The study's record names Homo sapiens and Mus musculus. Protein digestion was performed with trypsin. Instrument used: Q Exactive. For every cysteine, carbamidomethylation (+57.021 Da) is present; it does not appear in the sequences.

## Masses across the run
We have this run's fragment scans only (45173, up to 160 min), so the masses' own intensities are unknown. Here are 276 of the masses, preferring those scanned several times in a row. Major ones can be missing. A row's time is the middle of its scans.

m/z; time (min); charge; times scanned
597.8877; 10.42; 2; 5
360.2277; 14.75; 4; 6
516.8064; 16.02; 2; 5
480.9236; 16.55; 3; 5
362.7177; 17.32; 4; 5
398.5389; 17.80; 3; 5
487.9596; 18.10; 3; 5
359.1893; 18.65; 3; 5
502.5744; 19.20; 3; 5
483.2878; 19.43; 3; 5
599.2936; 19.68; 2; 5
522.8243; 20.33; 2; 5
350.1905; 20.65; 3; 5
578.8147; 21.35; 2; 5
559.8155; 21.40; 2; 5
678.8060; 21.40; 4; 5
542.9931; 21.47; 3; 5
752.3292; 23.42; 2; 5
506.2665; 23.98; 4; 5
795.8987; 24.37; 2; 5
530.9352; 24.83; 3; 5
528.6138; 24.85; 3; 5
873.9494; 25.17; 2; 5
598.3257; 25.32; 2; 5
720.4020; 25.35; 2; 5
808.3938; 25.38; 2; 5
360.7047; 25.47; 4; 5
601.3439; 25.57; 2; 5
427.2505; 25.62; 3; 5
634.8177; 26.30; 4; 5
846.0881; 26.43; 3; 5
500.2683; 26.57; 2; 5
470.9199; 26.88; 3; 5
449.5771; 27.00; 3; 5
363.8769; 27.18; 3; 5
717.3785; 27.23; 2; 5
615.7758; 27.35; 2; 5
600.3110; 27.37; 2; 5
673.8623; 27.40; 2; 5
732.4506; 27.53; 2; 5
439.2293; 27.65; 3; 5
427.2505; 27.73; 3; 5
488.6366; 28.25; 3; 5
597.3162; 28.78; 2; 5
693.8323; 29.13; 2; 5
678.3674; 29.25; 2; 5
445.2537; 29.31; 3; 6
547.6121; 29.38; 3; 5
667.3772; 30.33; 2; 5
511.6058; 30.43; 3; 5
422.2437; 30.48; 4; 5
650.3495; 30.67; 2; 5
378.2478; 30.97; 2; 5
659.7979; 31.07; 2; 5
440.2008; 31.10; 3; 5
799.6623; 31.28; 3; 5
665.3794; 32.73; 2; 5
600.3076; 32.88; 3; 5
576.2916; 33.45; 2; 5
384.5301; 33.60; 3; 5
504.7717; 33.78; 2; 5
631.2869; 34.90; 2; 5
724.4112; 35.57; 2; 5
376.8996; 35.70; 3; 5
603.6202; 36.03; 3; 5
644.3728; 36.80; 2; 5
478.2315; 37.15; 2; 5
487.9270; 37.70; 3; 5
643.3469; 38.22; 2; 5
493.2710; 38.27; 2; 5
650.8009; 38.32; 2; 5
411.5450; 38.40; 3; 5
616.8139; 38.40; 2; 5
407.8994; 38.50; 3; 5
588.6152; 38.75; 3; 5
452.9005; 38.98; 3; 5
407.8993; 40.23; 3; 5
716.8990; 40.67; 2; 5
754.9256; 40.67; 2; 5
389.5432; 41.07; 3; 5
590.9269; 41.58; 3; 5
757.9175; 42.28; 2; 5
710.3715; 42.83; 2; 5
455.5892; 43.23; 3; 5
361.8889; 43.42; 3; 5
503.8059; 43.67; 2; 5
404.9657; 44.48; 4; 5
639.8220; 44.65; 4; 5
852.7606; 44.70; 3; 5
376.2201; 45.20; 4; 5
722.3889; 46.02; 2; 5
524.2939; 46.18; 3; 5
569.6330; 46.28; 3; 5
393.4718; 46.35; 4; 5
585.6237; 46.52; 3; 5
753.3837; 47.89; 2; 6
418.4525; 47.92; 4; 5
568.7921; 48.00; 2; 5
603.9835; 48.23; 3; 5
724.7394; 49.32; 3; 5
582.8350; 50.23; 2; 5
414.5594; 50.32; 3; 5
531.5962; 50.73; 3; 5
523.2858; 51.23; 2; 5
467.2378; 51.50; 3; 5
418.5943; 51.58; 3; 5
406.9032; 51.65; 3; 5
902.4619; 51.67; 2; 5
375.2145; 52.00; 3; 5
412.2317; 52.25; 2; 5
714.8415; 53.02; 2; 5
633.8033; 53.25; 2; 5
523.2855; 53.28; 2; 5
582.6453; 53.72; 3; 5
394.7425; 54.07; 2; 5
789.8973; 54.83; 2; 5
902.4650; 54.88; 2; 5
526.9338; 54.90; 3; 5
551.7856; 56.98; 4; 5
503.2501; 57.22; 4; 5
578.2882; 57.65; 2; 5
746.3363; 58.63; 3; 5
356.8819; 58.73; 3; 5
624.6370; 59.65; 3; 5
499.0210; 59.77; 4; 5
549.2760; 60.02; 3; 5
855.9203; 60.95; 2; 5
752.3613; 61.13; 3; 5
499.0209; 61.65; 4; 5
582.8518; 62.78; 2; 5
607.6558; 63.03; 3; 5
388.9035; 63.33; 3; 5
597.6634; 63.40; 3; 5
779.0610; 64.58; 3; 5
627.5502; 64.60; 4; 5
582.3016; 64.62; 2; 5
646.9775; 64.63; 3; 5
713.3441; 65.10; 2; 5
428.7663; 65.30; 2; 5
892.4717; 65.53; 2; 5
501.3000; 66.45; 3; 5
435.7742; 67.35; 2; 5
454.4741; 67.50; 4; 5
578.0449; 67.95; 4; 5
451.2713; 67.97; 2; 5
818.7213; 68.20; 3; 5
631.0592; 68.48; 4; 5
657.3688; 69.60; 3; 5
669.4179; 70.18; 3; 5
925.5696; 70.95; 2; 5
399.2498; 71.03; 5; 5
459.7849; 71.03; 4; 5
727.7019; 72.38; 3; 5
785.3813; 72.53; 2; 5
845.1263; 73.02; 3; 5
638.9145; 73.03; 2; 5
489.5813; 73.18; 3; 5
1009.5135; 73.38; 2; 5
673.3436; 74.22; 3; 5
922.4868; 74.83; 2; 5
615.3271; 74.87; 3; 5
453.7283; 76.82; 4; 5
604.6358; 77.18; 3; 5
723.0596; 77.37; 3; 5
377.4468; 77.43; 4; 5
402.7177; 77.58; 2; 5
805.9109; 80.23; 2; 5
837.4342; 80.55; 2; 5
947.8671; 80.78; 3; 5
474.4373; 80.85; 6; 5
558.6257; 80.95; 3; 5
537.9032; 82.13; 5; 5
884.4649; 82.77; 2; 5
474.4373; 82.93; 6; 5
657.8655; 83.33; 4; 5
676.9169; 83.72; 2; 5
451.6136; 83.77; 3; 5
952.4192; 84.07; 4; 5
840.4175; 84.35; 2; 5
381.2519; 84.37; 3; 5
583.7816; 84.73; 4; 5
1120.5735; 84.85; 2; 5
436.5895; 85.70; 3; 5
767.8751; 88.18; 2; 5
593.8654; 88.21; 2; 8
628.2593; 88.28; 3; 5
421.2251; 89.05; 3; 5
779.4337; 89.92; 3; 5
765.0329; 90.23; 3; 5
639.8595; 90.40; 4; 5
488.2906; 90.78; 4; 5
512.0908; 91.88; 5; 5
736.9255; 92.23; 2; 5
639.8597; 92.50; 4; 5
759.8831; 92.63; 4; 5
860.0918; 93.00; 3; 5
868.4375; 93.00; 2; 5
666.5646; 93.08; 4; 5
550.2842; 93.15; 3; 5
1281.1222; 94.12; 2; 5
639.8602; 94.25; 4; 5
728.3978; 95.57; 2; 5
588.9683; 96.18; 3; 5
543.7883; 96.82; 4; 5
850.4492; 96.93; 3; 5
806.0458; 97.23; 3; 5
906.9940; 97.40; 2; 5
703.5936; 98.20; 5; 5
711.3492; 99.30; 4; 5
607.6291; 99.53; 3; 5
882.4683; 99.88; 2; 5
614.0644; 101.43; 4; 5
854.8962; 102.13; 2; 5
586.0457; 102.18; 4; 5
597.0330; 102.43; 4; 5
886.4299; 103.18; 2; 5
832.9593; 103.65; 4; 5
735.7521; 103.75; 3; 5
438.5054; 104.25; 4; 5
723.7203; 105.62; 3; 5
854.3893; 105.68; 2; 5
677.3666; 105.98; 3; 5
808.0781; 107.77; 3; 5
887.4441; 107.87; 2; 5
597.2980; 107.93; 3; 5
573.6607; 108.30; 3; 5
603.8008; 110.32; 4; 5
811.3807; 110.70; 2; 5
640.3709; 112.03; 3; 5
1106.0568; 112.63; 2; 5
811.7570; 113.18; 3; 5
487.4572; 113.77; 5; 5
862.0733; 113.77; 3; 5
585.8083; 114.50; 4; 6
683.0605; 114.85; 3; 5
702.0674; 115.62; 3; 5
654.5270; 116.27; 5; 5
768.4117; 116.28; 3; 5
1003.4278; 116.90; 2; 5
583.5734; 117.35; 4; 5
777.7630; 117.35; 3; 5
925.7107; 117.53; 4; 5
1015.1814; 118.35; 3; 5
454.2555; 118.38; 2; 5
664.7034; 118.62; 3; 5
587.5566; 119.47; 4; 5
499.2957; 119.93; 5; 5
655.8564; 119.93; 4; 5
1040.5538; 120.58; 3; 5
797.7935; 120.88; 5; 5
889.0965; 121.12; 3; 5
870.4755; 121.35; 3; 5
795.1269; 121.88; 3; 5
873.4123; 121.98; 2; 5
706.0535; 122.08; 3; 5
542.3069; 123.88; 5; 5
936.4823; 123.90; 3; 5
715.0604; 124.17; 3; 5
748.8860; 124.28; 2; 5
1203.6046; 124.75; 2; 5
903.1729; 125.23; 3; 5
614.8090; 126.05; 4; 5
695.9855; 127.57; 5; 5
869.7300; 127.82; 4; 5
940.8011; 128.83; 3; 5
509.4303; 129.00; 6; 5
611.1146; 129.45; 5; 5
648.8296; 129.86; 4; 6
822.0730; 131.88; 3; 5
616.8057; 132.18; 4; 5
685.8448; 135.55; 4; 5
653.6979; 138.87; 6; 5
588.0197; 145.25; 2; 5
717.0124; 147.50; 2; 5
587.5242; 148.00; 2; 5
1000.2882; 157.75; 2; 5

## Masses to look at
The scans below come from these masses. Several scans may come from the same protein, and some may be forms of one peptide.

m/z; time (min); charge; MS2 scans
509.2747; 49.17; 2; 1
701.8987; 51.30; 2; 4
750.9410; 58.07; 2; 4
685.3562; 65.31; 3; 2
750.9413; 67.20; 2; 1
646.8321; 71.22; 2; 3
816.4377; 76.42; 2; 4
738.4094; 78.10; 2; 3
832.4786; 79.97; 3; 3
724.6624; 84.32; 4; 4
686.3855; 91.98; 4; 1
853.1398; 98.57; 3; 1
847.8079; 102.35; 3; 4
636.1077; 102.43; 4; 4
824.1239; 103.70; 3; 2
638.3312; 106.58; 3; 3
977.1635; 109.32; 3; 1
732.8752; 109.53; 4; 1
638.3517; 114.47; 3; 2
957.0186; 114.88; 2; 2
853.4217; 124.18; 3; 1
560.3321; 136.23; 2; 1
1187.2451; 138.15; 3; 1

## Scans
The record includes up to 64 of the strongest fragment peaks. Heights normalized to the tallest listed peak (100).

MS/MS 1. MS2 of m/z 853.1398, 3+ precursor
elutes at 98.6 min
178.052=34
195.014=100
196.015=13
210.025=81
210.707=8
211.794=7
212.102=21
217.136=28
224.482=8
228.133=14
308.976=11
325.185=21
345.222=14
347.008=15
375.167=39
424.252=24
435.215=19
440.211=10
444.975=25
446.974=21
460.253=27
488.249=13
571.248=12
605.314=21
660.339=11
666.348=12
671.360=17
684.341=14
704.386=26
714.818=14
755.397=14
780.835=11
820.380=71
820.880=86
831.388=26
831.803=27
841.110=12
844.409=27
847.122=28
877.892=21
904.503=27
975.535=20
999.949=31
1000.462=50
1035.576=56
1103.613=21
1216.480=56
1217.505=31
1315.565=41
Peaks accounted for: 435.215 = y5, 605.314 = y7 +AV, 704.386 = y8 +V, 904.503 = y10 +TV, 975.535 = y11 +A, 1103.613 = y12 +Q, 1035.576 = y21++, 228.133 = b3 +GGI, 375.167 = b4 +M[Oxidation], 488.249 = b5 +L, 671.360 = b13++, 424.252 = b5-CH4SO, 460.253 = a5, 831.803 = precursor-CH4SO+++, 847.122 = precursor-H2O+++
Rank 1: GGIM[Oxidation]LPEKSQGKVLQATVVAVGSGSK
Reliability: 0.90
Protein: 10 kDa heat shock protein, mitochondrial (HSPE1, P61604)

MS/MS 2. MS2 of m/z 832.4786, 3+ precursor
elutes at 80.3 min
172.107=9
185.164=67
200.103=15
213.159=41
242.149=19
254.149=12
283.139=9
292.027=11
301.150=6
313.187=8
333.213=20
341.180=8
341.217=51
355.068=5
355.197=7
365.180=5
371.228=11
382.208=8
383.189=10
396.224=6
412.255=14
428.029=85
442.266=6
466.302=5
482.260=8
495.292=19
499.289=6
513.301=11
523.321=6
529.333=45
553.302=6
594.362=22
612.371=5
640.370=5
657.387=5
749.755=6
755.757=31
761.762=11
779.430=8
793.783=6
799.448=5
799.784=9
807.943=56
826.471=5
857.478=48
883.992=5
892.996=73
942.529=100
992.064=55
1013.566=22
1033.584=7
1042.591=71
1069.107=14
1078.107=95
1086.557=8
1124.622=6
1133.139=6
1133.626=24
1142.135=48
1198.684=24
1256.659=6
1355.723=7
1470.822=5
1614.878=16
Peaks accounted for: 333.213 = y3 +SVK, 529.333 = y5 +PV, 657.387 = y6 +Q, 1013.566 = y10, 1198.684 = y12 +GK, 1470.822 = y15 +GSK, 779.430 = y16++ +S, 1614.878 = y17 +G, 807.943 = y17++, 857.478 = y18++ +V, 892.996 = y19++ +A, 942.529 = y20++ +V, 992.064 = y21++ +V, 1042.591 = y22++ +T, 1078.107 = y23++ +A, 1142.135 = y24++ +Q, 761.762 = y24+++, 213.159 = b2 +VL, 341.217 = b3 +Q, 412.255 = b4 +A, 513.301 = b5 +T, 612.371 = b6 +V, 640.370 = y6-NH3, 1124.622 = y11-NH3, 883.992 = y19-H2O++, 1033.584 = y22-H2O++, 1069.107 = y23-H2O++, 1133.139 = y24-H2O++, 1133.626 = y24-NH3++, 495.292 = b5-H2O, 594.362 = b6-H2O, 185.164 = a2, 826.471 = precursor-H2O+++, 172.107 = int. QA-CO, 200.103 = int. QA, 242.149 = int. LQ, 283.139 = int. QAT-H2O, 301.150 = int. QAT, 313.187 = int. LQA, 371.228 = int. ATVV
Rank 1: VLQATVVAVGSGSKGKGGEIQPVSVK
Reliability: 0.99
Protein: 10 kDa heat shock protein, mitochondrial (HSPE1, P61604)

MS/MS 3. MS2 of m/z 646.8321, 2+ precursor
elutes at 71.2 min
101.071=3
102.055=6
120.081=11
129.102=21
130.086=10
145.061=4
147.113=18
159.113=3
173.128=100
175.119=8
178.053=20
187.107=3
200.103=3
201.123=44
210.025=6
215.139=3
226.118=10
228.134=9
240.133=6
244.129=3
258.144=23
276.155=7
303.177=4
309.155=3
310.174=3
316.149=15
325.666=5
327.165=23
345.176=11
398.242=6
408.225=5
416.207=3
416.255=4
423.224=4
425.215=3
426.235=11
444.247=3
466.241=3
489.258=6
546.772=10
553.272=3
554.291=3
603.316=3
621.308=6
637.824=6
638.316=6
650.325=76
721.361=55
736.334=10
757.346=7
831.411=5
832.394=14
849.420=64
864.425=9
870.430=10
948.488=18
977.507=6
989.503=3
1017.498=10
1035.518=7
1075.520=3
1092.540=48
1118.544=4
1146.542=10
Peaks accounted for: 175.119 = y1 +R, 303.177 = y3 +GA, 466.241 = y4 +Y, 553.272 = y5 +S, 650.325 = y6 +P, 325.666 = y6++, 721.361 = y7 +A, 849.420 = y8 +Q, 425.215 = y8++, 948.488 = y9 +V, 1035.518 = y10 +S, 1092.540 = y11 +G, 546.772 = y11++, 603.316 = y12++ +L, 201.123 = b2 +SL, 258.144 = b3 +G, 345.176 = b4 +S, 444.247 = b5 +V, 1118.544 = b12, 831.411 = y8-H2O, 832.394 = y8-NH3, 416.207 = y8-H2O++, 1075.520 = y11-NH3, 240.133 = b3-H2O, 327.165 = b4-H2O, 426.235 = b5-H2O, 554.291 = b6-H2O, 173.128 = a2, 637.824 = precursor-H2O++, 638.316 = precursor-NH3++, 145.061 = int. GS, 159.113 = int. SV-CO, 187.107 = int. SV, 200.103 = int. QA, 226.118 = int. GSV-H2O, 228.134 = int. VQ, 244.129 = int. GSV, 101.071 = imm Q
Rank 1: SLGSVQAPSYGAR
Reliability: 0.90
Protein: Keratin, type I cytoskeletal 18 (KRT18, P05783) (or a close relative)

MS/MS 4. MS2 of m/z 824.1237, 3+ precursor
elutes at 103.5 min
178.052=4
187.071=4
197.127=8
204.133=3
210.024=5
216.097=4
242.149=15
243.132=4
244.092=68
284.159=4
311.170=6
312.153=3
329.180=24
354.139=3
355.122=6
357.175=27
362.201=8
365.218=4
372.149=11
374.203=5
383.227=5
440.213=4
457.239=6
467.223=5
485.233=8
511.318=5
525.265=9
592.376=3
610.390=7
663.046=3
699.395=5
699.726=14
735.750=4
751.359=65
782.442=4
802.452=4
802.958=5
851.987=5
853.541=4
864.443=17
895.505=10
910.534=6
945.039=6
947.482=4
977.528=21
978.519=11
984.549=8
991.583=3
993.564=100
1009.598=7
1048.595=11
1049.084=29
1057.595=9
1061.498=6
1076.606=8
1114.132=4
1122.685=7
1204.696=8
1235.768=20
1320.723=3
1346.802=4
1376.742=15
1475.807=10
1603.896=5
Peaks accounted for: 362.201 = y4, 525.265 = y5 +Y, 751.359 = y7 +PE, 864.443 = y8 +L, 977.528 = y9 +L, 1204.696 = y11 +KV, 1376.742 = y13 +GD, 1475.807 = y14 +V, 1603.896 = y15 +K, 802.452 = y15++, 851.987 = y16++ +V, 895.505 = y17++ +S, 945.039 = y18++ +V, 993.564 = y19++ +P, 1057.595 = y20++ +Q, 1114.132 = y21++ +I, 244.092 = b3 +GGE, 357.175 = b4 +I, 485.233 = b5 +Q, 984.549 = y19-H2O++, 1048.595 = y20-H2O++, 1049.084 = y20-NH3++, 467.223 = b5-H2O, 978.519 = b10-NH3, 216.097 = a3, 329.180 = a4, 457.239 = a5, 187.071 = int. GE, 197.127 = int. PV, 242.149 = int. IQ, 243.132 = int. EI, 284.159 = int. PVS, 383.227 = int. PVSV, 610.390 = int. PVSVKV, 802.958 = y15++ M+1
Rank 1: GGEIQPVSVKVGDKVLLPEYGGTK
Reliability: 0.99
Protein: 10 kDa heat shock protein, mitochondrial (HSPE1, P61604)

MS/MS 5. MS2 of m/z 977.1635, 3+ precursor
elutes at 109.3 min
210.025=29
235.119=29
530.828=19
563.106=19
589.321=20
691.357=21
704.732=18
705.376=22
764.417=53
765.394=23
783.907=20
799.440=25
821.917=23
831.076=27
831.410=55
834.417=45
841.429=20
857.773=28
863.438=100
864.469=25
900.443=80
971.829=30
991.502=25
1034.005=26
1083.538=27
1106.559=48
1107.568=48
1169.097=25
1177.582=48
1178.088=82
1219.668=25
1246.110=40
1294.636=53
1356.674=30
Peaks accounted for: 764.417 = y6, 1106.559 = y9 +QDV, 1219.668 = y10 +L, 821.917 = y14++, 991.502 = y17++ +PLE, 1177.582 = y22++, 1246.110 = y23++ +H, 1294.636 = y24++ +P, 1083.538 = y19-NH3++, 1107.568 = y9 M+1, 1178.088 = y22++ M+1
Rank 1: VIQPHGGGSNPLEGTQHLQDVPYVMVR isolated at M+1
Reliability: 0.55
Runners-up: VIQ[Deamidated]PHGGGSNPLEGTQHLQDVPYVMVR (prob. 0.35)
The extra dalton could be deamidation or an isotope peak.
Protein: Desmoglein-2 (DSG2, Q14126)

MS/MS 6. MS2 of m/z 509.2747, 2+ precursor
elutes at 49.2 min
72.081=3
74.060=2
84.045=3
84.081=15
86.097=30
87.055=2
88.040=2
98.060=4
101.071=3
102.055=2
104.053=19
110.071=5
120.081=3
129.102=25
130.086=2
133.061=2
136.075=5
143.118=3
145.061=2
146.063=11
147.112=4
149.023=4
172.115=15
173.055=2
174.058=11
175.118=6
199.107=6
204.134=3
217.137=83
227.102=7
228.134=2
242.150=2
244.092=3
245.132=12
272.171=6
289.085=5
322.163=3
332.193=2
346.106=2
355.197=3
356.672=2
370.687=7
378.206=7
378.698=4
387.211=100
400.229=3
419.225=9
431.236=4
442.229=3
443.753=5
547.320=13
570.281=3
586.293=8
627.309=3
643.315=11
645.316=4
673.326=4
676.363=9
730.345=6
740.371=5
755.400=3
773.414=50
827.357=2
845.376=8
Peaks accounted for: 147.112 = y1 +K, 204.134 = y2 +G, 332.193 = y3 +Q, 419.225 = y4 +S, 547.320 = y5 +K, 676.363 = y6 +E, 773.414 = y7 +P, 387.211 = y7++, 443.753 = y8++ +L, 245.132 = b2 +ML, 129.102 = y1-H2O, 130.086 = y1-NH3, 755.400 = y7-H2O, 378.206 = y7-H2O++, 378.698 = y7-NH3++, 217.137 = a2, 199.107 = int. PE-CO, 227.102 = int. PE, 355.197 = int. PEK, 442.229 = int. PEKS, 627.309 = int. PEKSQG, 84.045 = imm E-H2O, 84.081 = imm K-NH3, 86.097 = imm L/I, 101.071 = imm Q, 102.055 = imm E, 104.053 = imm M
Rank 1: MLPEKSQGK
Reliability: 0.99
Protein: 10 kDa heat shock protein, mitochondrial (HSPE1, P61604)

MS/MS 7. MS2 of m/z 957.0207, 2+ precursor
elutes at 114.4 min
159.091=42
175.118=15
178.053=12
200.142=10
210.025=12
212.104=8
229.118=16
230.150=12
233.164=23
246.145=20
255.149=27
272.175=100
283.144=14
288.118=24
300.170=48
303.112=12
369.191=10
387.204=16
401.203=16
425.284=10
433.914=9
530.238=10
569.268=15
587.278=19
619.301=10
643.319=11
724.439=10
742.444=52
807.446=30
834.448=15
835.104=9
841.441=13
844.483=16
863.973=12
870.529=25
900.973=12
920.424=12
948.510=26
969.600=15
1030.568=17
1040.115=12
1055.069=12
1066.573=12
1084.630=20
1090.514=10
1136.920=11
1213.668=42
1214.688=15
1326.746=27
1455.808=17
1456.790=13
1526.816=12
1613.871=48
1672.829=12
Peaks accounted for: 246.145 = y2 +NI, 742.444 = y7, 870.529 = y8 +K, 969.600 = y9 +V, 1084.630 = y10 +D, 1213.668 = y11 +E, 1326.746 = y12 +I, 1455.808 = y13 +E, 1526.816 = y14 +A, 1613.871 = y15 +S, 807.446 = y15++, 863.973 = y16++ +L, 300.170 = b2 +WL, 387.204 = b3 +S, 587.278 = b5 +AE, 834.448 = b15++, 229.118 = y2-NH3, 724.439 = y7-H2O, 369.191 = b3-H2O, 569.268 = b5-H2O, 272.175 = a2, 948.510 = precursor-NH3++, 230.150 = int. KT, 288.118 = int. SAE, 401.203 = int. LSAE, 425.284 = int. KPAK, 159.091 = imm W
Rank 1: WLSAEIEDVKPAKTVNI
Reliability: 0.99
Protein: NADH dehydrogenase [ubiquinone] 1 alpha subcomplex subunit 9, mitochondrial (NDUFA9, Q16795)

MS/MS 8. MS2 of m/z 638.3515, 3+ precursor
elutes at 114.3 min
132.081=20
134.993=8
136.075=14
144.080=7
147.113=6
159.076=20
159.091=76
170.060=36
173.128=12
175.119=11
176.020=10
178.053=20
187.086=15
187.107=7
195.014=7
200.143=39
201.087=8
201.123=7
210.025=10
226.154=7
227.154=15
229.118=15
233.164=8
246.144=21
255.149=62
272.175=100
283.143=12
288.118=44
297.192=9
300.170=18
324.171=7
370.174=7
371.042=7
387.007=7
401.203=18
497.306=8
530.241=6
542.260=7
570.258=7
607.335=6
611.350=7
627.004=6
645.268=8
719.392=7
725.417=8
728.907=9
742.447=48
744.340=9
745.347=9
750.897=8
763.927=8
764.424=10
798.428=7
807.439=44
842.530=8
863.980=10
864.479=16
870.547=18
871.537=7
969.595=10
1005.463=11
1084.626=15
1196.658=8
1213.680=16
Same neutral mass as scan 7, at another charge and at about the same time. Shared peaks include that scan's y2, y7, y8, y9, y10, y11, y15++ and y16++.
Peaks accounted for: 246.144 = y2 +NI, 742.447 = y7, 870.547 = y8 +K, 969.595 = y9 +V, 1084.626 = y10 +D, 1213.680 = y11 +E, 607.335 = y11++, 763.927 = y14++ +AEI, 807.439 = y15++ +S, 863.980 = y16++ +L, 300.170 = b2 +WL, 229.118 = y2-NH3, 725.417 = y7-NH3, 1196.658 = y11-NH3, 719.392 = y13-H2O++, 798.428 = y15-H2O++, 272.175 = a2, 159.076 = int. SA, 173.128 = int. LS-CO, 201.087 = int. AE, 201.123 = int. LS, 226.154 = int. KP, 288.118 = int. SAE, 297.192 = int. KPA, 401.203 = int. LSAE, 497.306 = int. PAKTV, 611.350 = int. PAKTVN, 159.091 = imm W, 764.424 = y14++ M+1, 864.479 = y16++ M+1
Rank 1: WLSAEIEDVKPAKTVNI
Reliability: 0.99
Protein: NADH dehydrogenase [ubiquinone] 1 alpha subcomplex subunit 9, mitochondrial (NDUFA9, Q16795)

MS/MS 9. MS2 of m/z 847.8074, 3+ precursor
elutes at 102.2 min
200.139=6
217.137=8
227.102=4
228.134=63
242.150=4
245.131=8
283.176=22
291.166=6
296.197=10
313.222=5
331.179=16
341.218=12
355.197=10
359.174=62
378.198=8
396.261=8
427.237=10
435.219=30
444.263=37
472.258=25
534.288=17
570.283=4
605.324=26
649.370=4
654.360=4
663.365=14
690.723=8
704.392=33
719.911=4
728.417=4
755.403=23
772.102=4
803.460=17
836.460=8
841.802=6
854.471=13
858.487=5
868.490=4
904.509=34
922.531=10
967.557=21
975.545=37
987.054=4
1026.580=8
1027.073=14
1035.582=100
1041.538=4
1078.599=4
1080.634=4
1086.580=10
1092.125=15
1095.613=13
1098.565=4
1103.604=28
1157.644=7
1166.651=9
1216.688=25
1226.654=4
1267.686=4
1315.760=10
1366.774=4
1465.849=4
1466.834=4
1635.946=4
Relative to scan 1, the neutral mass is about 16.00 Da lighter. Shared peaks include scan 1's b3, y5, y7, y8, y10, y11, y12 and y21++. Moved by the same mass, divided by the ion's charge: that scan's b4 to 359.174, b5 to 472.258, b13++ to 663.365.
Peaks accounted for: 291.166 = y3 +GSK, 378.198 = y4 +S, 435.219 = y5 +G, 534.288 = y6 +V, 605.324 = y7 +A, 704.392 = y8 +V, 803.460 = y9 +V, 904.509 = y10 +T, 975.545 = y11 +A, 1103.604 = y12 +Q, 1216.688 = y13 +L, 1315.760 = y14 +V, 858.487 = y18++, 922.531 = y19++ +K, 987.054 = y20++ +E, 1035.582 = y21++ +P, 1092.125 = y22++ +L, 1157.644 = y23++ +M, 772.102 = y23+++, 228.134 = b3 +GGI, 359.174 = b4 +M, 472.258 = b5 +L, 1041.538 = b10, 1098.565 = b11 +G, 1226.654 = b12 +K, 663.365 = b13++ +V, 719.911 = b14++ +L, 1086.580 = y12-NH3, 649.370 = y14-H2O++, 1026.580 = y21-H2O++, 1027.073 = y21-NH3++, 654.360 = b13-H2O++, 200.139 = a3, 331.179 = a4, 444.263 = a5, 841.802 = precursor-H2O+++, 217.137 = int. IM-CO, 227.102 = int. PE, 242.150 = int. LQ, 245.131 = int. IM, 341.218 = int. VLQ, 355.197 = int. PEK
Rank 1: GGIMLPEKSQGKVLQATVVAVGSGSK
Reliability: 0.99
Protein: 10 kDa heat shock protein, mitochondrial (HSPE1, P61604)

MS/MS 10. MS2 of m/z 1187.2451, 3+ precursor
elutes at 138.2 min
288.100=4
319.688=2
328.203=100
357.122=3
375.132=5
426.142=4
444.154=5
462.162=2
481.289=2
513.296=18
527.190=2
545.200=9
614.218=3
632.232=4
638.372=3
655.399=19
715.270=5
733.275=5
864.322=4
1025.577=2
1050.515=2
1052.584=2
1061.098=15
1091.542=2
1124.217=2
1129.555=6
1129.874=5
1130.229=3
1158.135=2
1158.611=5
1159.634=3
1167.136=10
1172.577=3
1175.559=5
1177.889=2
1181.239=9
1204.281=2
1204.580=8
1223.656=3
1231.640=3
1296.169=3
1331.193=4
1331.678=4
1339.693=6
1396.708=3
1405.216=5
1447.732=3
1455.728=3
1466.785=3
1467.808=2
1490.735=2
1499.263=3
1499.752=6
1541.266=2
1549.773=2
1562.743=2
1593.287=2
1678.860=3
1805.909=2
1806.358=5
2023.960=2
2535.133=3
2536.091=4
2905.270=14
Peaks accounted for: 655.399 = y5, 328.203 = y5++, 1025.577 = y9, 513.296 = y9++, 1061.098 = y19++, 1167.136 = y21++ +PD, 1231.640 = y22++ +E, 1296.169 = y23++ +E, 1339.693 = y24++ +S, 1405.216 = y25++ +M, 1455.728 = y26++ +T, 1499.263 = y27++ +S, 1549.773 = y28++ +T, 1593.287 = y29++ +S, 1091.542 = y30+++ +S, 1129.555 = y31+++ +N, 288.100 = b2 +[Acetyl]-MN, 375.132 = b3 +S, 462.162 = b4 +S, 2535.133 = b23, 2905.270 = b27, 638.372 = y5-NH3, 319.688 = y5-NH3++, 1052.584 = y19-NH3++, 1158.135 = y21-H2O++, 1158.611 = y21-NH3++, 1331.193 = y24-NH3++, 1396.708 = y25-NH3++, 1490.735 = y27-NH3++, 1541.266 = y28-NH3++, 357.122 = b3-H2O, 444.154 = b4-H2O, 545.200 = b5-H2O, 632.232 = b6-H2O, 733.275 = b7-H2O, 864.322 = b8-H2O, 1181.239 = precursor-H2O+++, 481.289 = int. PLNR
Rank 1: [Acetyl]-MNSSTSTMSEEPDALSVVNQLRDLAADPLNRR
Reliability: 0.90
Protein: Armadillo repeat-containing protein 1 (ARMC1, Q9NVT9)

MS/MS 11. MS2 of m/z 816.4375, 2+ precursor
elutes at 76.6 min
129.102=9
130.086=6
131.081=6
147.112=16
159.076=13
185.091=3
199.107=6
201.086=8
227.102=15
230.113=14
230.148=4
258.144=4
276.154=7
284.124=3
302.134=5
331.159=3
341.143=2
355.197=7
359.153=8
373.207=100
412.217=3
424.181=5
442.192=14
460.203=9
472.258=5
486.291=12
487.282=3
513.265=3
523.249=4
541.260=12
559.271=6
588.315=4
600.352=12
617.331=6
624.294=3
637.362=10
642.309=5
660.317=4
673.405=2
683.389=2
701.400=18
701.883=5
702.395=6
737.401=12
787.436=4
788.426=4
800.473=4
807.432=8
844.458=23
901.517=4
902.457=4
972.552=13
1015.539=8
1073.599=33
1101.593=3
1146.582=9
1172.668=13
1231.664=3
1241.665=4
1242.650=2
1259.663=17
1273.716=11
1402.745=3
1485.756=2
Peaks accounted for: 147.112 = y1 +K, 276.154 = y2 +E, 373.207 = y3 +P, 486.291 = y4 +L, 617.331 = y5 +M, 787.436 = y7 +GI, 844.458 = y8 +G, 972.552 = y9 +K, 1073.599 = y10 +T, 1172.668 = y11 +V, 1273.716 = y12 +T, 637.362 = y12++, 1402.745 = y13 +E, 701.883 = y13++, 737.401 = y14++ +A, 159.076 = b2 +SA, 230.113 = b3 +A, 359.153 = b4 +E, 460.203 = b5 +T, 559.271 = b6 +V, 660.317 = b7 +T, 902.457 = b10 +KGG, 1015.539 = b11 +I, 1146.582 = b12 +M, 1259.663 = b13 +L, 1485.756 = b15 +PE, 129.102 = y1-H2O, 130.086 = y1-NH3, 258.144 = y2-H2O, 355.197 = y3-H2O, 341.143 = b4-H2O, 442.192 = b5-H2O, 541.260 = b6-H2O, 642.309 = b7-H2O, 131.081 = a2, 331.159 = a4, 1231.664 = a13, 807.432 = precursor-H2O++, 199.107 = int. PE-CO, 201.086 = int. AE, 227.102 = int. PE, 230.148 = int. TK, 284.124 = int. AET-H2O, 302.134 = int. AET
Rank 1: SAAETVTKGGIMLPEK
Reliability: 0.99
Protein: 10 kDa heat shock protein, mitochondrial (HSPE1, P61604)

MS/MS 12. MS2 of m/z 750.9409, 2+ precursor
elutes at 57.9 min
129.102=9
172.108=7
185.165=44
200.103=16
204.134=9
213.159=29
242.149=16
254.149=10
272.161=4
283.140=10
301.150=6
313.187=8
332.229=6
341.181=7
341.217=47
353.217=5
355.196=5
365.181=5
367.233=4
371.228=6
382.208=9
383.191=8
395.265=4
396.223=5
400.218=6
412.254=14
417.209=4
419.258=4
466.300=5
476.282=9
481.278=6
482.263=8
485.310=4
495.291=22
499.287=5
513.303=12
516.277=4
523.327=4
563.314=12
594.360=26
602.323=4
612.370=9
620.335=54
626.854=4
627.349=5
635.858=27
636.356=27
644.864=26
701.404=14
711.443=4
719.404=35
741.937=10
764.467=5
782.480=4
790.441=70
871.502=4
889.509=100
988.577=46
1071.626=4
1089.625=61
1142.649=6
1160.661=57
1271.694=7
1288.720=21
Against scan 2, this peptide measures about 994.55 Da lighter. The peaks in common include that scan's b2, b3, b4, b5 and b6. Moved by the same mass, divided by the ion's charge: scan 2's y12 to 204.134 (y2 here), y15 to 476.282 (y5 here), y17 to 620.335 (y7 here), y24++ to 644.864 (y14++ here).
Peaks accounted for: 204.134 = y2 +GK, 332.229 = y3 +K, 419.258 = y4 +S, 476.282 = y5 +G, 563.314 = y6 +S, 620.335 = y7 +G, 719.404 = y8 +V, 790.441 = y9 +A, 889.509 = y10 +V, 988.577 = y11 +V, 1089.625 = y12 +T, 1160.661 = y13 +A, 1288.720 = y14 +Q, 644.864 = y14++, 701.404 = y15++ +L, 213.159 = b2 +VL, 341.217 = b3 +Q, 412.254 = b4 +A, 513.303 = b5 +T, 612.370 = b6 +V, 711.443 = b7 +V, 782.480 = b8 +A, 129.102 = y1-H2O, 602.323 = y7-H2O, 871.502 = y10-H2O, 1142.649 = y13-H2O, 1271.694 = y14-NH3, 635.858 = y14-H2O++, 636.356 = y14-NH3++, 495.291 = b5-H2O, 594.360 = b6-H2O, 764.467 = b8-H2O, 185.165 = a2, 485.310 = a5, 741.937 = precursor-H2O++, 172.108 = int. QA-CO, 200.103 = int. QA, 242.149 = int. LQ, 254.149 = int. ATV-H2O, 272.161 = int. ATV, 283.140 = int. QAT-H2O, 301.150 = int. QAT, 313.187 = int. LQA, 371.228 = int. ATVV, 400.218 = int. QATV
Rank 1: VLQATVVAVGSGSKGK
Reliability: 0.99
Protein: 10 kDa heat shock protein, mitochondrial (HSPE1, P61604)

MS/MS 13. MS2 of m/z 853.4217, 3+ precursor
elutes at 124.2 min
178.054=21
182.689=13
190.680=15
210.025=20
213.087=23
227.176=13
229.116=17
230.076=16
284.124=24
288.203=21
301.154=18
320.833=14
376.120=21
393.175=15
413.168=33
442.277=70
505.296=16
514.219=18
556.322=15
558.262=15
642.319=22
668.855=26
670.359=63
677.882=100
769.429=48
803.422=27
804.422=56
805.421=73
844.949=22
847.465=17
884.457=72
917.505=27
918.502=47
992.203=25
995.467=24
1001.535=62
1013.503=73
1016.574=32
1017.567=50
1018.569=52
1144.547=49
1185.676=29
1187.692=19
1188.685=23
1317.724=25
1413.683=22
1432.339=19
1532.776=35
Peaks accounted for: 288.203 = y2 +LR, 442.277 = y4 +PG, 556.322 = y5 +N, 670.359 = y6 +N, 769.429 = y7 +V, 884.457 = y8 +D, 1013.503 = y9 +E, 1144.547 = y10 +M, 230.076 = b2 +ND, 514.219 = b5 +GNL, 642.319 = b6 +K, 1001.535 = b9 +VIF, 1413.683 = b13, 284.124 = int. PDA, 413.168 = int. PDAE
Rank 1: NDGNLKVIFPDAEMEDVNNPGLR isolated at M+1
Reliability: 0.99
Protein: Mitochondrial tRNA methylthiotransferase CDK5RAP1 (CDK5RAP1, Q96SZ6)

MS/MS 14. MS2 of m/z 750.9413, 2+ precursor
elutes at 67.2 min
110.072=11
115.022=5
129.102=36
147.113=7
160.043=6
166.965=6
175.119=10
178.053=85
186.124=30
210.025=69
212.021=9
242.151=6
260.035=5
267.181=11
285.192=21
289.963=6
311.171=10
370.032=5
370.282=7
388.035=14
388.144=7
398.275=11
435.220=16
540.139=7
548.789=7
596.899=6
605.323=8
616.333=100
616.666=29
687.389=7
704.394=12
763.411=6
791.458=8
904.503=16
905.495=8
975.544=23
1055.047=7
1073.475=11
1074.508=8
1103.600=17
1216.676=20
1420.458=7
Against scan 9, this peptide measures about 1040.53 Da lighter. Shared peaks include scan 9's y5, y7, y8, y10, y11, y12 and y13. Shifted by that mass: that scan's b12 to 186.124 (b2 here).
Peaks accounted for: 147.113 = y1 +K, 435.220 = y5, 605.323 = y7 +AV, 704.394 = y8 +V, 904.503 = y10 +TV, 975.544 = y11 +A, 1103.600 = y12 +Q, 1216.676 = y13 +L, 186.124 = b2 +GK, 285.192 = b3 +V, 398.275 = b4 +L, 129.102 = y1-H2O, 267.181 = b3-H2O, 370.282 = a4
Rank 1: GKVLQATVVAVGSGSK
Reliability: 0.99
Protein: 10 kDa heat shock protein, mitochondrial (HSPE1, P61604)

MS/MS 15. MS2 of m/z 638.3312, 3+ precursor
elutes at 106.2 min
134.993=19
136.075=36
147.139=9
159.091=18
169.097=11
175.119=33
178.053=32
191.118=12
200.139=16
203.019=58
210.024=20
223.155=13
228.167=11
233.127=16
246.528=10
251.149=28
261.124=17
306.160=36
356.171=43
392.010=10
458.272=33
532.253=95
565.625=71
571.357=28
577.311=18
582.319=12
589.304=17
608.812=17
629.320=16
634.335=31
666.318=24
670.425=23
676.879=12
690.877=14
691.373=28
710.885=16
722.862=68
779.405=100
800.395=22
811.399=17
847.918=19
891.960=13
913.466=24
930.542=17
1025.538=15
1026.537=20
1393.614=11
Peaks accounted for: 175.119 = y1 +R, 306.160 = y2 +M, 532.253 = y4 +PE, 608.812 = y10++, 666.318 = y11++ +D, 722.862 = y12++ +L, 779.405 = y13++ +L, 565.625 = y14+++ +H, 589.304 = y15+++ +A, 356.171 = b3 +FAH, 691.373 = b12++, 191.118 = a2
Rank 1: FAHLLDQVSRVDPEMR
Reliability: 0.90
Protein: Mitochondrial tRNA methylthiotransferase CDK5RAP1 (CDK5RAP1, Q96SZ6)

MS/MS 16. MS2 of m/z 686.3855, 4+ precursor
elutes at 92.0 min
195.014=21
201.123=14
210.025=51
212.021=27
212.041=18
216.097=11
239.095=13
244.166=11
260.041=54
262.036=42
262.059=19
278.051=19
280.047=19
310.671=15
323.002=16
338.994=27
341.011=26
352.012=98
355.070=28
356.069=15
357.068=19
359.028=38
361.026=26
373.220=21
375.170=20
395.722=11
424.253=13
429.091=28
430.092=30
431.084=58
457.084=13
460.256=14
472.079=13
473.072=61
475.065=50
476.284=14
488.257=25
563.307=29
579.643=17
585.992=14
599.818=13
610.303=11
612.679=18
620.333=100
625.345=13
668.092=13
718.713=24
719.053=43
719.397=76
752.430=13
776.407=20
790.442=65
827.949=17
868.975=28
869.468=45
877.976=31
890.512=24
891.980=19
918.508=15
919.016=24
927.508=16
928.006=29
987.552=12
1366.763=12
Compared with scan 1, the neutral mass is about 185.12 Da heavier. Recurring here: scan 1's b4 and b5. Shifted by that mass: that scan's y5 to 620.333 (y7 here), y7 to 790.442 (y9 here).
Peaks accounted for: 476.284 = y5, 563.307 = y6 +S, 620.333 = y7 +G, 310.671 = y7++, 719.397 = y8 +V, 790.442 = y9 +A, 395.722 = y9++, 752.430 = y23+++, 375.170 = b4, 488.257 = b5 +L, 877.976 = b17++, 927.508 = b18++ +V, 424.253 = b5-CH4SO, 868.975 = b17-H2O++, 869.468 = b17-NH3++, 918.508 = b18-H2O++, 919.016 = b18-NH3++, 460.256 = a5, 928.006 = b18++ M+1
Rank 1: GGIM[Oxidation]LPEKSQGKVLQATVVAVGSGSKGK
Reliability: 0.90
Protein: 10 kDa heat shock protein, mitochondrial (HSPE1, P61604)

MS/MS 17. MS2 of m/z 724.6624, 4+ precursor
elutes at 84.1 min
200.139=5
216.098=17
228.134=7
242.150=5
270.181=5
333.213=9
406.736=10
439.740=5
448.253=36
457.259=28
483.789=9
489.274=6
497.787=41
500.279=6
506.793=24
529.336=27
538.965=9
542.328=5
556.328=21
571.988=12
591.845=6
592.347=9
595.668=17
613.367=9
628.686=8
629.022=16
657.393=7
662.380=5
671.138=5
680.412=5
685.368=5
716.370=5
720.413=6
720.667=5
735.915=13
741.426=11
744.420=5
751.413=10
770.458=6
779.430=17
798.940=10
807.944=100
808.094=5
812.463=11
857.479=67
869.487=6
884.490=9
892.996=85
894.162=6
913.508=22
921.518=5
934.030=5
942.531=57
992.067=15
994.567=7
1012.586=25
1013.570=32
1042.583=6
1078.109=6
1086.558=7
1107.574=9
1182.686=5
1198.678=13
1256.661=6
Against scan 2, the neutral mass is about 400.21 Da heavier. The peaks in common include that scan's y16++, y17++, y18++, y19++, y20++, y21++, y22++ and y23++. Shifted by that mass: that scan's b2 to 613.367 (b6 here), b3 to 741.426 (b7 here), b4 to 812.463 (b8 here), b5 to 913.508 (b9 here), b6 to 1012.586 (b10 here).
Peaks accounted for: 333.213 = y3 +SVK, 529.336 = y5 +PV, 657.393 = y6 +Q, 1013.570 = y10, 1198.678 = y12 +GK, 735.915 = y15++ +GSK, 779.430 = y16++ +S, 807.944 = y17++ +G, 538.965 = y17+++, 857.479 = y18++ +V, 571.988 = y18+++, 892.996 = y19++ +A, 595.668 = y19+++, 942.531 = y20++ +V, 628.686 = y20+++, 992.067 = y21++ +V, 1042.583 = y22++ +T, 1078.109 = y23++ +A, 216.098 = b2 +SQ, 500.279 = b5 +GKV, 613.367 = b6 +L, 741.426 = b7 +Q, 812.463 = b8 +A, 406.736 = b8++, 913.508 = b9 +T, 457.259 = b9++, 1012.586 = b10 +V, 506.793 = b10++, 556.328 = b11++ +V, 1182.686 = b12 +A, 591.845 = b12++, 798.940 = y17-H2O++, 884.490 = y19-NH3++, 448.253 = b9-H2O++, 994.567 = b10-H2O, 497.787 = b10-H2O++, 869.487 = b19-NH3++, 228.134 = int. AVG, 242.150 = int. LQ, 270.181 = int. VVA, 592.347 = b12++ M+1, 629.022 = y20+++ M+1
Rank 1: SQGKVLQATVVAVGSGSKGKGGEIQPVSVK
Reliability: 0.99
Protein: 10 kDa heat shock protein, mitochondrial (HSPE1, P61604)

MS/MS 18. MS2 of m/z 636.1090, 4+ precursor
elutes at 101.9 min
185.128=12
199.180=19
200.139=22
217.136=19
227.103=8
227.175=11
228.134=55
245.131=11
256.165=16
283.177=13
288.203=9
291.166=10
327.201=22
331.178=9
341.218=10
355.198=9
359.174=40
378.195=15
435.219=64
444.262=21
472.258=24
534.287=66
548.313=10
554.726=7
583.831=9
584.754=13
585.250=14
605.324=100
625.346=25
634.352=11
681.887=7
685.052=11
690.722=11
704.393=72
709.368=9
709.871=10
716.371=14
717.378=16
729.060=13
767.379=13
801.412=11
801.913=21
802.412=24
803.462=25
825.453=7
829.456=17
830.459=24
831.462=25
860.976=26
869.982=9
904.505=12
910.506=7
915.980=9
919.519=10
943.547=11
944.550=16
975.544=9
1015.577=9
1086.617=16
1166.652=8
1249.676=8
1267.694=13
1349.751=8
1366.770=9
Same neutral mass as scan 9, at another charge and at about the same time. Recurring here: that scan's y4, y5, y6, y7, y8, y9, y10 and y11.
Peaks accounted for: 291.166 = y3 +GSK, 378.195 = y4 +S, 435.219 = y5 +G, 534.287 = y6 +V, 605.324 = y7 +A, 704.393 = y8 +V, 803.462 = y9 +V, 904.505 = y10 +T, 975.544 = y11 +A, 690.722 = y21+++, 228.134 = b3 +GGI, 359.174 = b4 +M, 472.258 = b5 +L, 869.982 = b17++, 919.519 = b18++ +V, 860.976 = b17-H2O++, 910.506 = b18-H2O++, 200.139 = a3, 331.178 = a4, 444.262 = a5, 217.136 = int. IM-CO, 227.103 = int. PE, 245.131 = int. IM, 327.201 = int. VAVG, 341.218 = int. VLQ, 355.198 = int. PEK
Rank 1: GGIMLPEKSQGKVLQATVVAVGSGSK
Reliability: 0.90
Protein: 10 kDa heat shock protein, mitochondrial (HSPE1, P61604)

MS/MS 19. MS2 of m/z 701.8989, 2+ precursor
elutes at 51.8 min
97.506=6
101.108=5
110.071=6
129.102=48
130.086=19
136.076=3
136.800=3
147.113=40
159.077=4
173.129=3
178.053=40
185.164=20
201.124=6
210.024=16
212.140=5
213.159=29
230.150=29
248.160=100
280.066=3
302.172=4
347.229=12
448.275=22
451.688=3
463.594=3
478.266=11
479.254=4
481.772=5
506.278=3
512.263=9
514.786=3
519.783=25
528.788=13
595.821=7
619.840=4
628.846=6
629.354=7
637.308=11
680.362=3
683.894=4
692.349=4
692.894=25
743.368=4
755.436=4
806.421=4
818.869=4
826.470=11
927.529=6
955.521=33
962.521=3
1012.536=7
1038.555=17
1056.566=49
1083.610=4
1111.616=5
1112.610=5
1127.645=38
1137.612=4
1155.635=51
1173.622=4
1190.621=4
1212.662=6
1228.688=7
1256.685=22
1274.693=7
Peaks accounted for: 147.113 = y1 +K, 248.160 = y2 +T, 347.229 = y3 +V, 448.275 = y4 +T, 806.421 = y8, 962.521 = y9 +R, 481.772 = y9++, 1190.621 = y11 +VE, 595.821 = y11++, 213.159 = b2 +VL, 755.436 = b7, 826.470 = b8 +A, 955.521 = b9 +E, 478.266 = b9++, 1056.566 = b10 +T, 528.788 = b10++, 1155.635 = b11 +V, 1256.685 = b12 +T, 628.846 = b12++, 129.102 = y1-H2O, 130.086 = y1-NH3, 230.150 = y2-H2O, 1173.622 = y11-NH3, 1038.555 = b10-H2O, 519.783 = b10-H2O++, 1137.612 = b11-H2O, 619.840 = b12-H2O++, 185.164 = a2, 927.529 = a9, 1127.645 = a11, 1228.688 = a12, 692.894 = precursor-H2O++, 159.077 = int. SA, 173.129 = int. TV-CO, 201.124 = int. TV, 302.172 = int. TVT, 101.108 = imm K
Rank 1: VLVERSAAETVTK
Reliability: 0.99
Protein: 10 kDa heat shock protein, mitochondrial (HSPE1, P61604)

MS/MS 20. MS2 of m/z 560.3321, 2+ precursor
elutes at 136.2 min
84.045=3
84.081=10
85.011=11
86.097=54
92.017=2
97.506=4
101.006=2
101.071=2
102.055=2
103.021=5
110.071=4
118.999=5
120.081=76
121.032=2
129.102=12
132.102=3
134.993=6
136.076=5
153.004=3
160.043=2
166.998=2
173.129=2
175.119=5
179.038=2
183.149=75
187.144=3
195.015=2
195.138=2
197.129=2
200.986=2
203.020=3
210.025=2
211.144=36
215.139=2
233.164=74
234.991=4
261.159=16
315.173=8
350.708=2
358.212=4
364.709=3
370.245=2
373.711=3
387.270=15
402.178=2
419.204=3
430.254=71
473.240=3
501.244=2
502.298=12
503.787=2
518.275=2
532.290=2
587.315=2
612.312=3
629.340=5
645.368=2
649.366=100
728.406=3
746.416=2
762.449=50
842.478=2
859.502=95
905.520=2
Peaks accounted for: 132.102 = y1 +L, 387.270 = y3 +RV, 502.298 = y4 +D, 649.366 = y5 +F, 762.449 = y6 +L, 859.502 = y7 +P, 430.254 = y7++, 261.159 = b2 +FL, 358.212 = b3 +P, 370.245 = y3-NH3, 842.478 = y7-NH3, 233.164 = a2, 183.149 = int. LP-CO, 211.144 = int. LP, 419.204 = int. FDR, 473.240 = int. PLFD, 518.275 = int. FDRV, 532.290 = int. LFDR, 629.340 = int. PLFDR, 728.406 = int. PLFDRV, 86.097 = imm L/I, 120.081 = imm F
Rank 1: FLPLFDRVL
Reliability: 0.99
Protein: 10 kDa heat shock protein, mitochondrial (HSPE1, P61604)

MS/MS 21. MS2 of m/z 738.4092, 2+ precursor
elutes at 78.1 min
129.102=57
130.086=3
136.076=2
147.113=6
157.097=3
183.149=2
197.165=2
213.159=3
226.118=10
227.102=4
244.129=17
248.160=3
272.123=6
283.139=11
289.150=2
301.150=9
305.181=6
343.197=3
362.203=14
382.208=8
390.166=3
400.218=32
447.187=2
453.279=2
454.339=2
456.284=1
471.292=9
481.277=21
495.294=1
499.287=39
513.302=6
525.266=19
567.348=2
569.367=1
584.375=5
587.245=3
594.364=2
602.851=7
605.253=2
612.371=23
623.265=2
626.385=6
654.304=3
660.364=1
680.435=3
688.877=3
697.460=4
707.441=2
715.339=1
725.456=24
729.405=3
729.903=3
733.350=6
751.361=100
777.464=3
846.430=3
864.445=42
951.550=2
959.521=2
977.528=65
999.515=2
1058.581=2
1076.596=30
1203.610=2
Against scan 4, the neutral mass is about 994.55 Da lighter. The peaks in common include scan 4's y4, y5, y7, y8 and y9.
Peaks accounted for: 147.113 = y1 +K, 248.160 = y2 +T, 305.181 = y3 +G, 362.203 = y4 +G, 525.266 = y5 +Y, 654.304 = y6 +E, 751.361 = y7 +P, 864.445 = y8 +L, 977.528 = y9 +L, 1076.596 = y10 +V, 602.851 = y11++ +K, 660.364 = y12++ +D, 688.877 = y13++ +G, 157.097 = b2 +VG, 272.123 = b3 +D, 400.218 = b4 +K, 499.287 = b5 +V, 612.371 = b6 +L, 725.456 = b7 +L, 951.550 = b9 +PE, 130.086 = y1-NH3, 733.350 = y7-H2O, 846.430 = y8-H2O, 959.521 = y9-H2O, 1058.581 = y10-H2O, 382.208 = b4-H2O, 481.277 = b5-H2O, 594.364 = b6-H2O, 707.441 = b7-H2O, 129.102 = a2, 244.129 = a3, 471.292 = a5, 584.375 = a6, 697.460 = a7, 729.405 = precursor-H2O++, 213.159 = int. VL, 227.102 = int. PE, 301.150 = int. GDK, 343.197 = int. DKV, 390.166 = int. PEY, 447.187 = int. PEYG, 454.339 = int. KVLL, 456.284 = int. DKVL, 605.253 = int. PEYGGT, 136.076 = imm Y, 729.903 = precursor-H2O++ M+1
Rank 1: VGDKVLLPEYGGTK
Reliability: 0.99
Protein: 10 kDa heat shock protein, mitochondrial (HSPE1, P61604)

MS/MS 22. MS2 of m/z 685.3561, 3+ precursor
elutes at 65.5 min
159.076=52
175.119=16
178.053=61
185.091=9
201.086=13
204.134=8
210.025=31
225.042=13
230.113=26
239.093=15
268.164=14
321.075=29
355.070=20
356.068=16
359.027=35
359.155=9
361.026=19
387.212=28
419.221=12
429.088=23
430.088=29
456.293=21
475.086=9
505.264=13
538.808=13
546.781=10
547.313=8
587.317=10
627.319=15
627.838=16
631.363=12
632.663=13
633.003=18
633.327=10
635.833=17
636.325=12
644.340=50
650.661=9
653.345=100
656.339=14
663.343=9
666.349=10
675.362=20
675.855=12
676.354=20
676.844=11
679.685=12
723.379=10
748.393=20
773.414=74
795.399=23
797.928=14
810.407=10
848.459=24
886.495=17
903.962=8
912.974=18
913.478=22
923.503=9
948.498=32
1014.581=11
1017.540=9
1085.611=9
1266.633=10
Peaks accounted for: no assignments
Rank 1: no peptide assigned

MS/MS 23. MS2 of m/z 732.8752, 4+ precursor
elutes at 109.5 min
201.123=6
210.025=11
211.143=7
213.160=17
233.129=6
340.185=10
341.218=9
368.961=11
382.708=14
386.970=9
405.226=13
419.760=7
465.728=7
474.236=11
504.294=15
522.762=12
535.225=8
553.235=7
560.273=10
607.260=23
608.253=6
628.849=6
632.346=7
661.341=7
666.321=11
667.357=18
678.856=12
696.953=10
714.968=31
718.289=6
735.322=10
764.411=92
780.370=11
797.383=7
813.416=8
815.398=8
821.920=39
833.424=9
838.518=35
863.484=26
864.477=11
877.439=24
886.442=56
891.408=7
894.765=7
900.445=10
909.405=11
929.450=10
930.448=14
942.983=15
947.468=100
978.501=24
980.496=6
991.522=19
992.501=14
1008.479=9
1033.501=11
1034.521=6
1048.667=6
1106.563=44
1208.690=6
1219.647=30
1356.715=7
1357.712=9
Peaks accounted for: 405.226 = y3 +MVR, 504.294 = y4 +V, 667.357 = y5 +Y, 764.411 = y6 +P, 382.708 = y6++, 863.484 = y7 +V, 978.501 = y8 +D, 1106.563 = y9 +Q, 1219.647 = y10 +L, 1356.715 = y11 +H, 678.856 = y11++, 821.920 = y14++ +GTQ, 886.442 = y15++ +E, 942.983 = y16++ +L, 661.341 = y17+++ +P, 213.160 = b2 +VI, 341.218 = b3 +Q, 632.346 = b6 +PHG, 833.424 = b9 +GGS, 947.468 = b10 +N, 474.236 = b10++, 522.762 = b11++ +P, 1033.501 = b20++, 877.439 = y15-H2O++, 929.450 = b10-H2O, 930.448 = b10-NH3, 465.728 = b10-NH3++, 211.143 = int. PL, 340.185 = int. PLE, 1357.712 = y11 M+1
Rank 1: VIQPHGGGSNPLEGTQHLQDVPYVMVR
Reliability: 0.99
Protein: Desmoglein-2 (DSG2, Q14126)

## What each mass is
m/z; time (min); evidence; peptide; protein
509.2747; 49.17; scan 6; MLPEKSQGK; HSPE1
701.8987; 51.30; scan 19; VLVERSAAETVTK; HSPE1
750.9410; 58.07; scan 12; VLQATVVAVGSGSKGK; HSPE1
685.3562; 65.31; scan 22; unlabelled; -
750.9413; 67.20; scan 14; GKVLQATVVAVGSGSK; HSPE1
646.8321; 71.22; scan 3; SLGSVQAPSYGAR; KRT18 (or a close relative)
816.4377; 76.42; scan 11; SAAETVTKGGIMLPEK; HSPE1
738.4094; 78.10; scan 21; VGDKVLLPEYGGTK; HSPE1
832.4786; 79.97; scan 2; VLQATVVAVGSGSKGKGGEIQPVSVK; HSPE1
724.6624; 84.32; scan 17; SQGKVLQATVVAVGSGSKGKGGEIQPVSVK; HSPE1
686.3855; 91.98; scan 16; GGIM[Oxidation]LPEKSQGKVLQATVVAVGSGSKGK; HSPE1
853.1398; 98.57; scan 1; GGIM[Oxidation]LPEKSQGKVLQATVVAVGSGSK; HSPE1
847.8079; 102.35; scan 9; GGIMLPEKSQGKVLQATVVAVGSGSK; HSPE1
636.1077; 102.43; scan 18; GGIMLPEKSQGKVLQATVVAVGSGSK; HSPE1
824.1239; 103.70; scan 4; GGEIQPVSVKVGDKVLLPEYGGTK; HSPE1
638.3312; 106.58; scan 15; FAHLLDQVSRVDPEMR; CDK5RAP1
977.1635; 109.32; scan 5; VIQPHGGGSNPLEGTQHLQDVPYVMVR isolated at M+1 (uncertain); DSG2
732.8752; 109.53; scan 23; VIQPHGGGSNPLEGTQHLQDVPYVMVR; DSG2
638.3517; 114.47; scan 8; WLSAEIEDVKPAKTVNI; NDUFA9
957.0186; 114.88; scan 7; WLSAEIEDVKPAKTVNI; NDUFA9
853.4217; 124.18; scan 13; NDGNLKVIFPDAEMEDVNNPGLR isolated at M+1; CDK5RAP1
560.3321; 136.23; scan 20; FLPLFDRVL; HSPE1
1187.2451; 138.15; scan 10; [Acetyl]-MNSSTSTMSEEPDALSVVNQLRDLAADPLNRR; ARMC1

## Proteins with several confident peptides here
- Scans 1, 2, 4, 6, 9, 11, 12, 14, 16, 17, 18, 19, 20 and 21: 12 peptides of 10 kDa heat shock protein, mitochondrial (HSPE1, P61604). These scans cover residues 9-80 of its 102 residues.
- Scans 13 and 15: 2 peptides of Mitochondrial tRNA methylthiotransferase CDK5RAP1 (CDK5RAP1, Q96SZ6). These scans cover residues 354-369 and 541-563 of its 601 residues.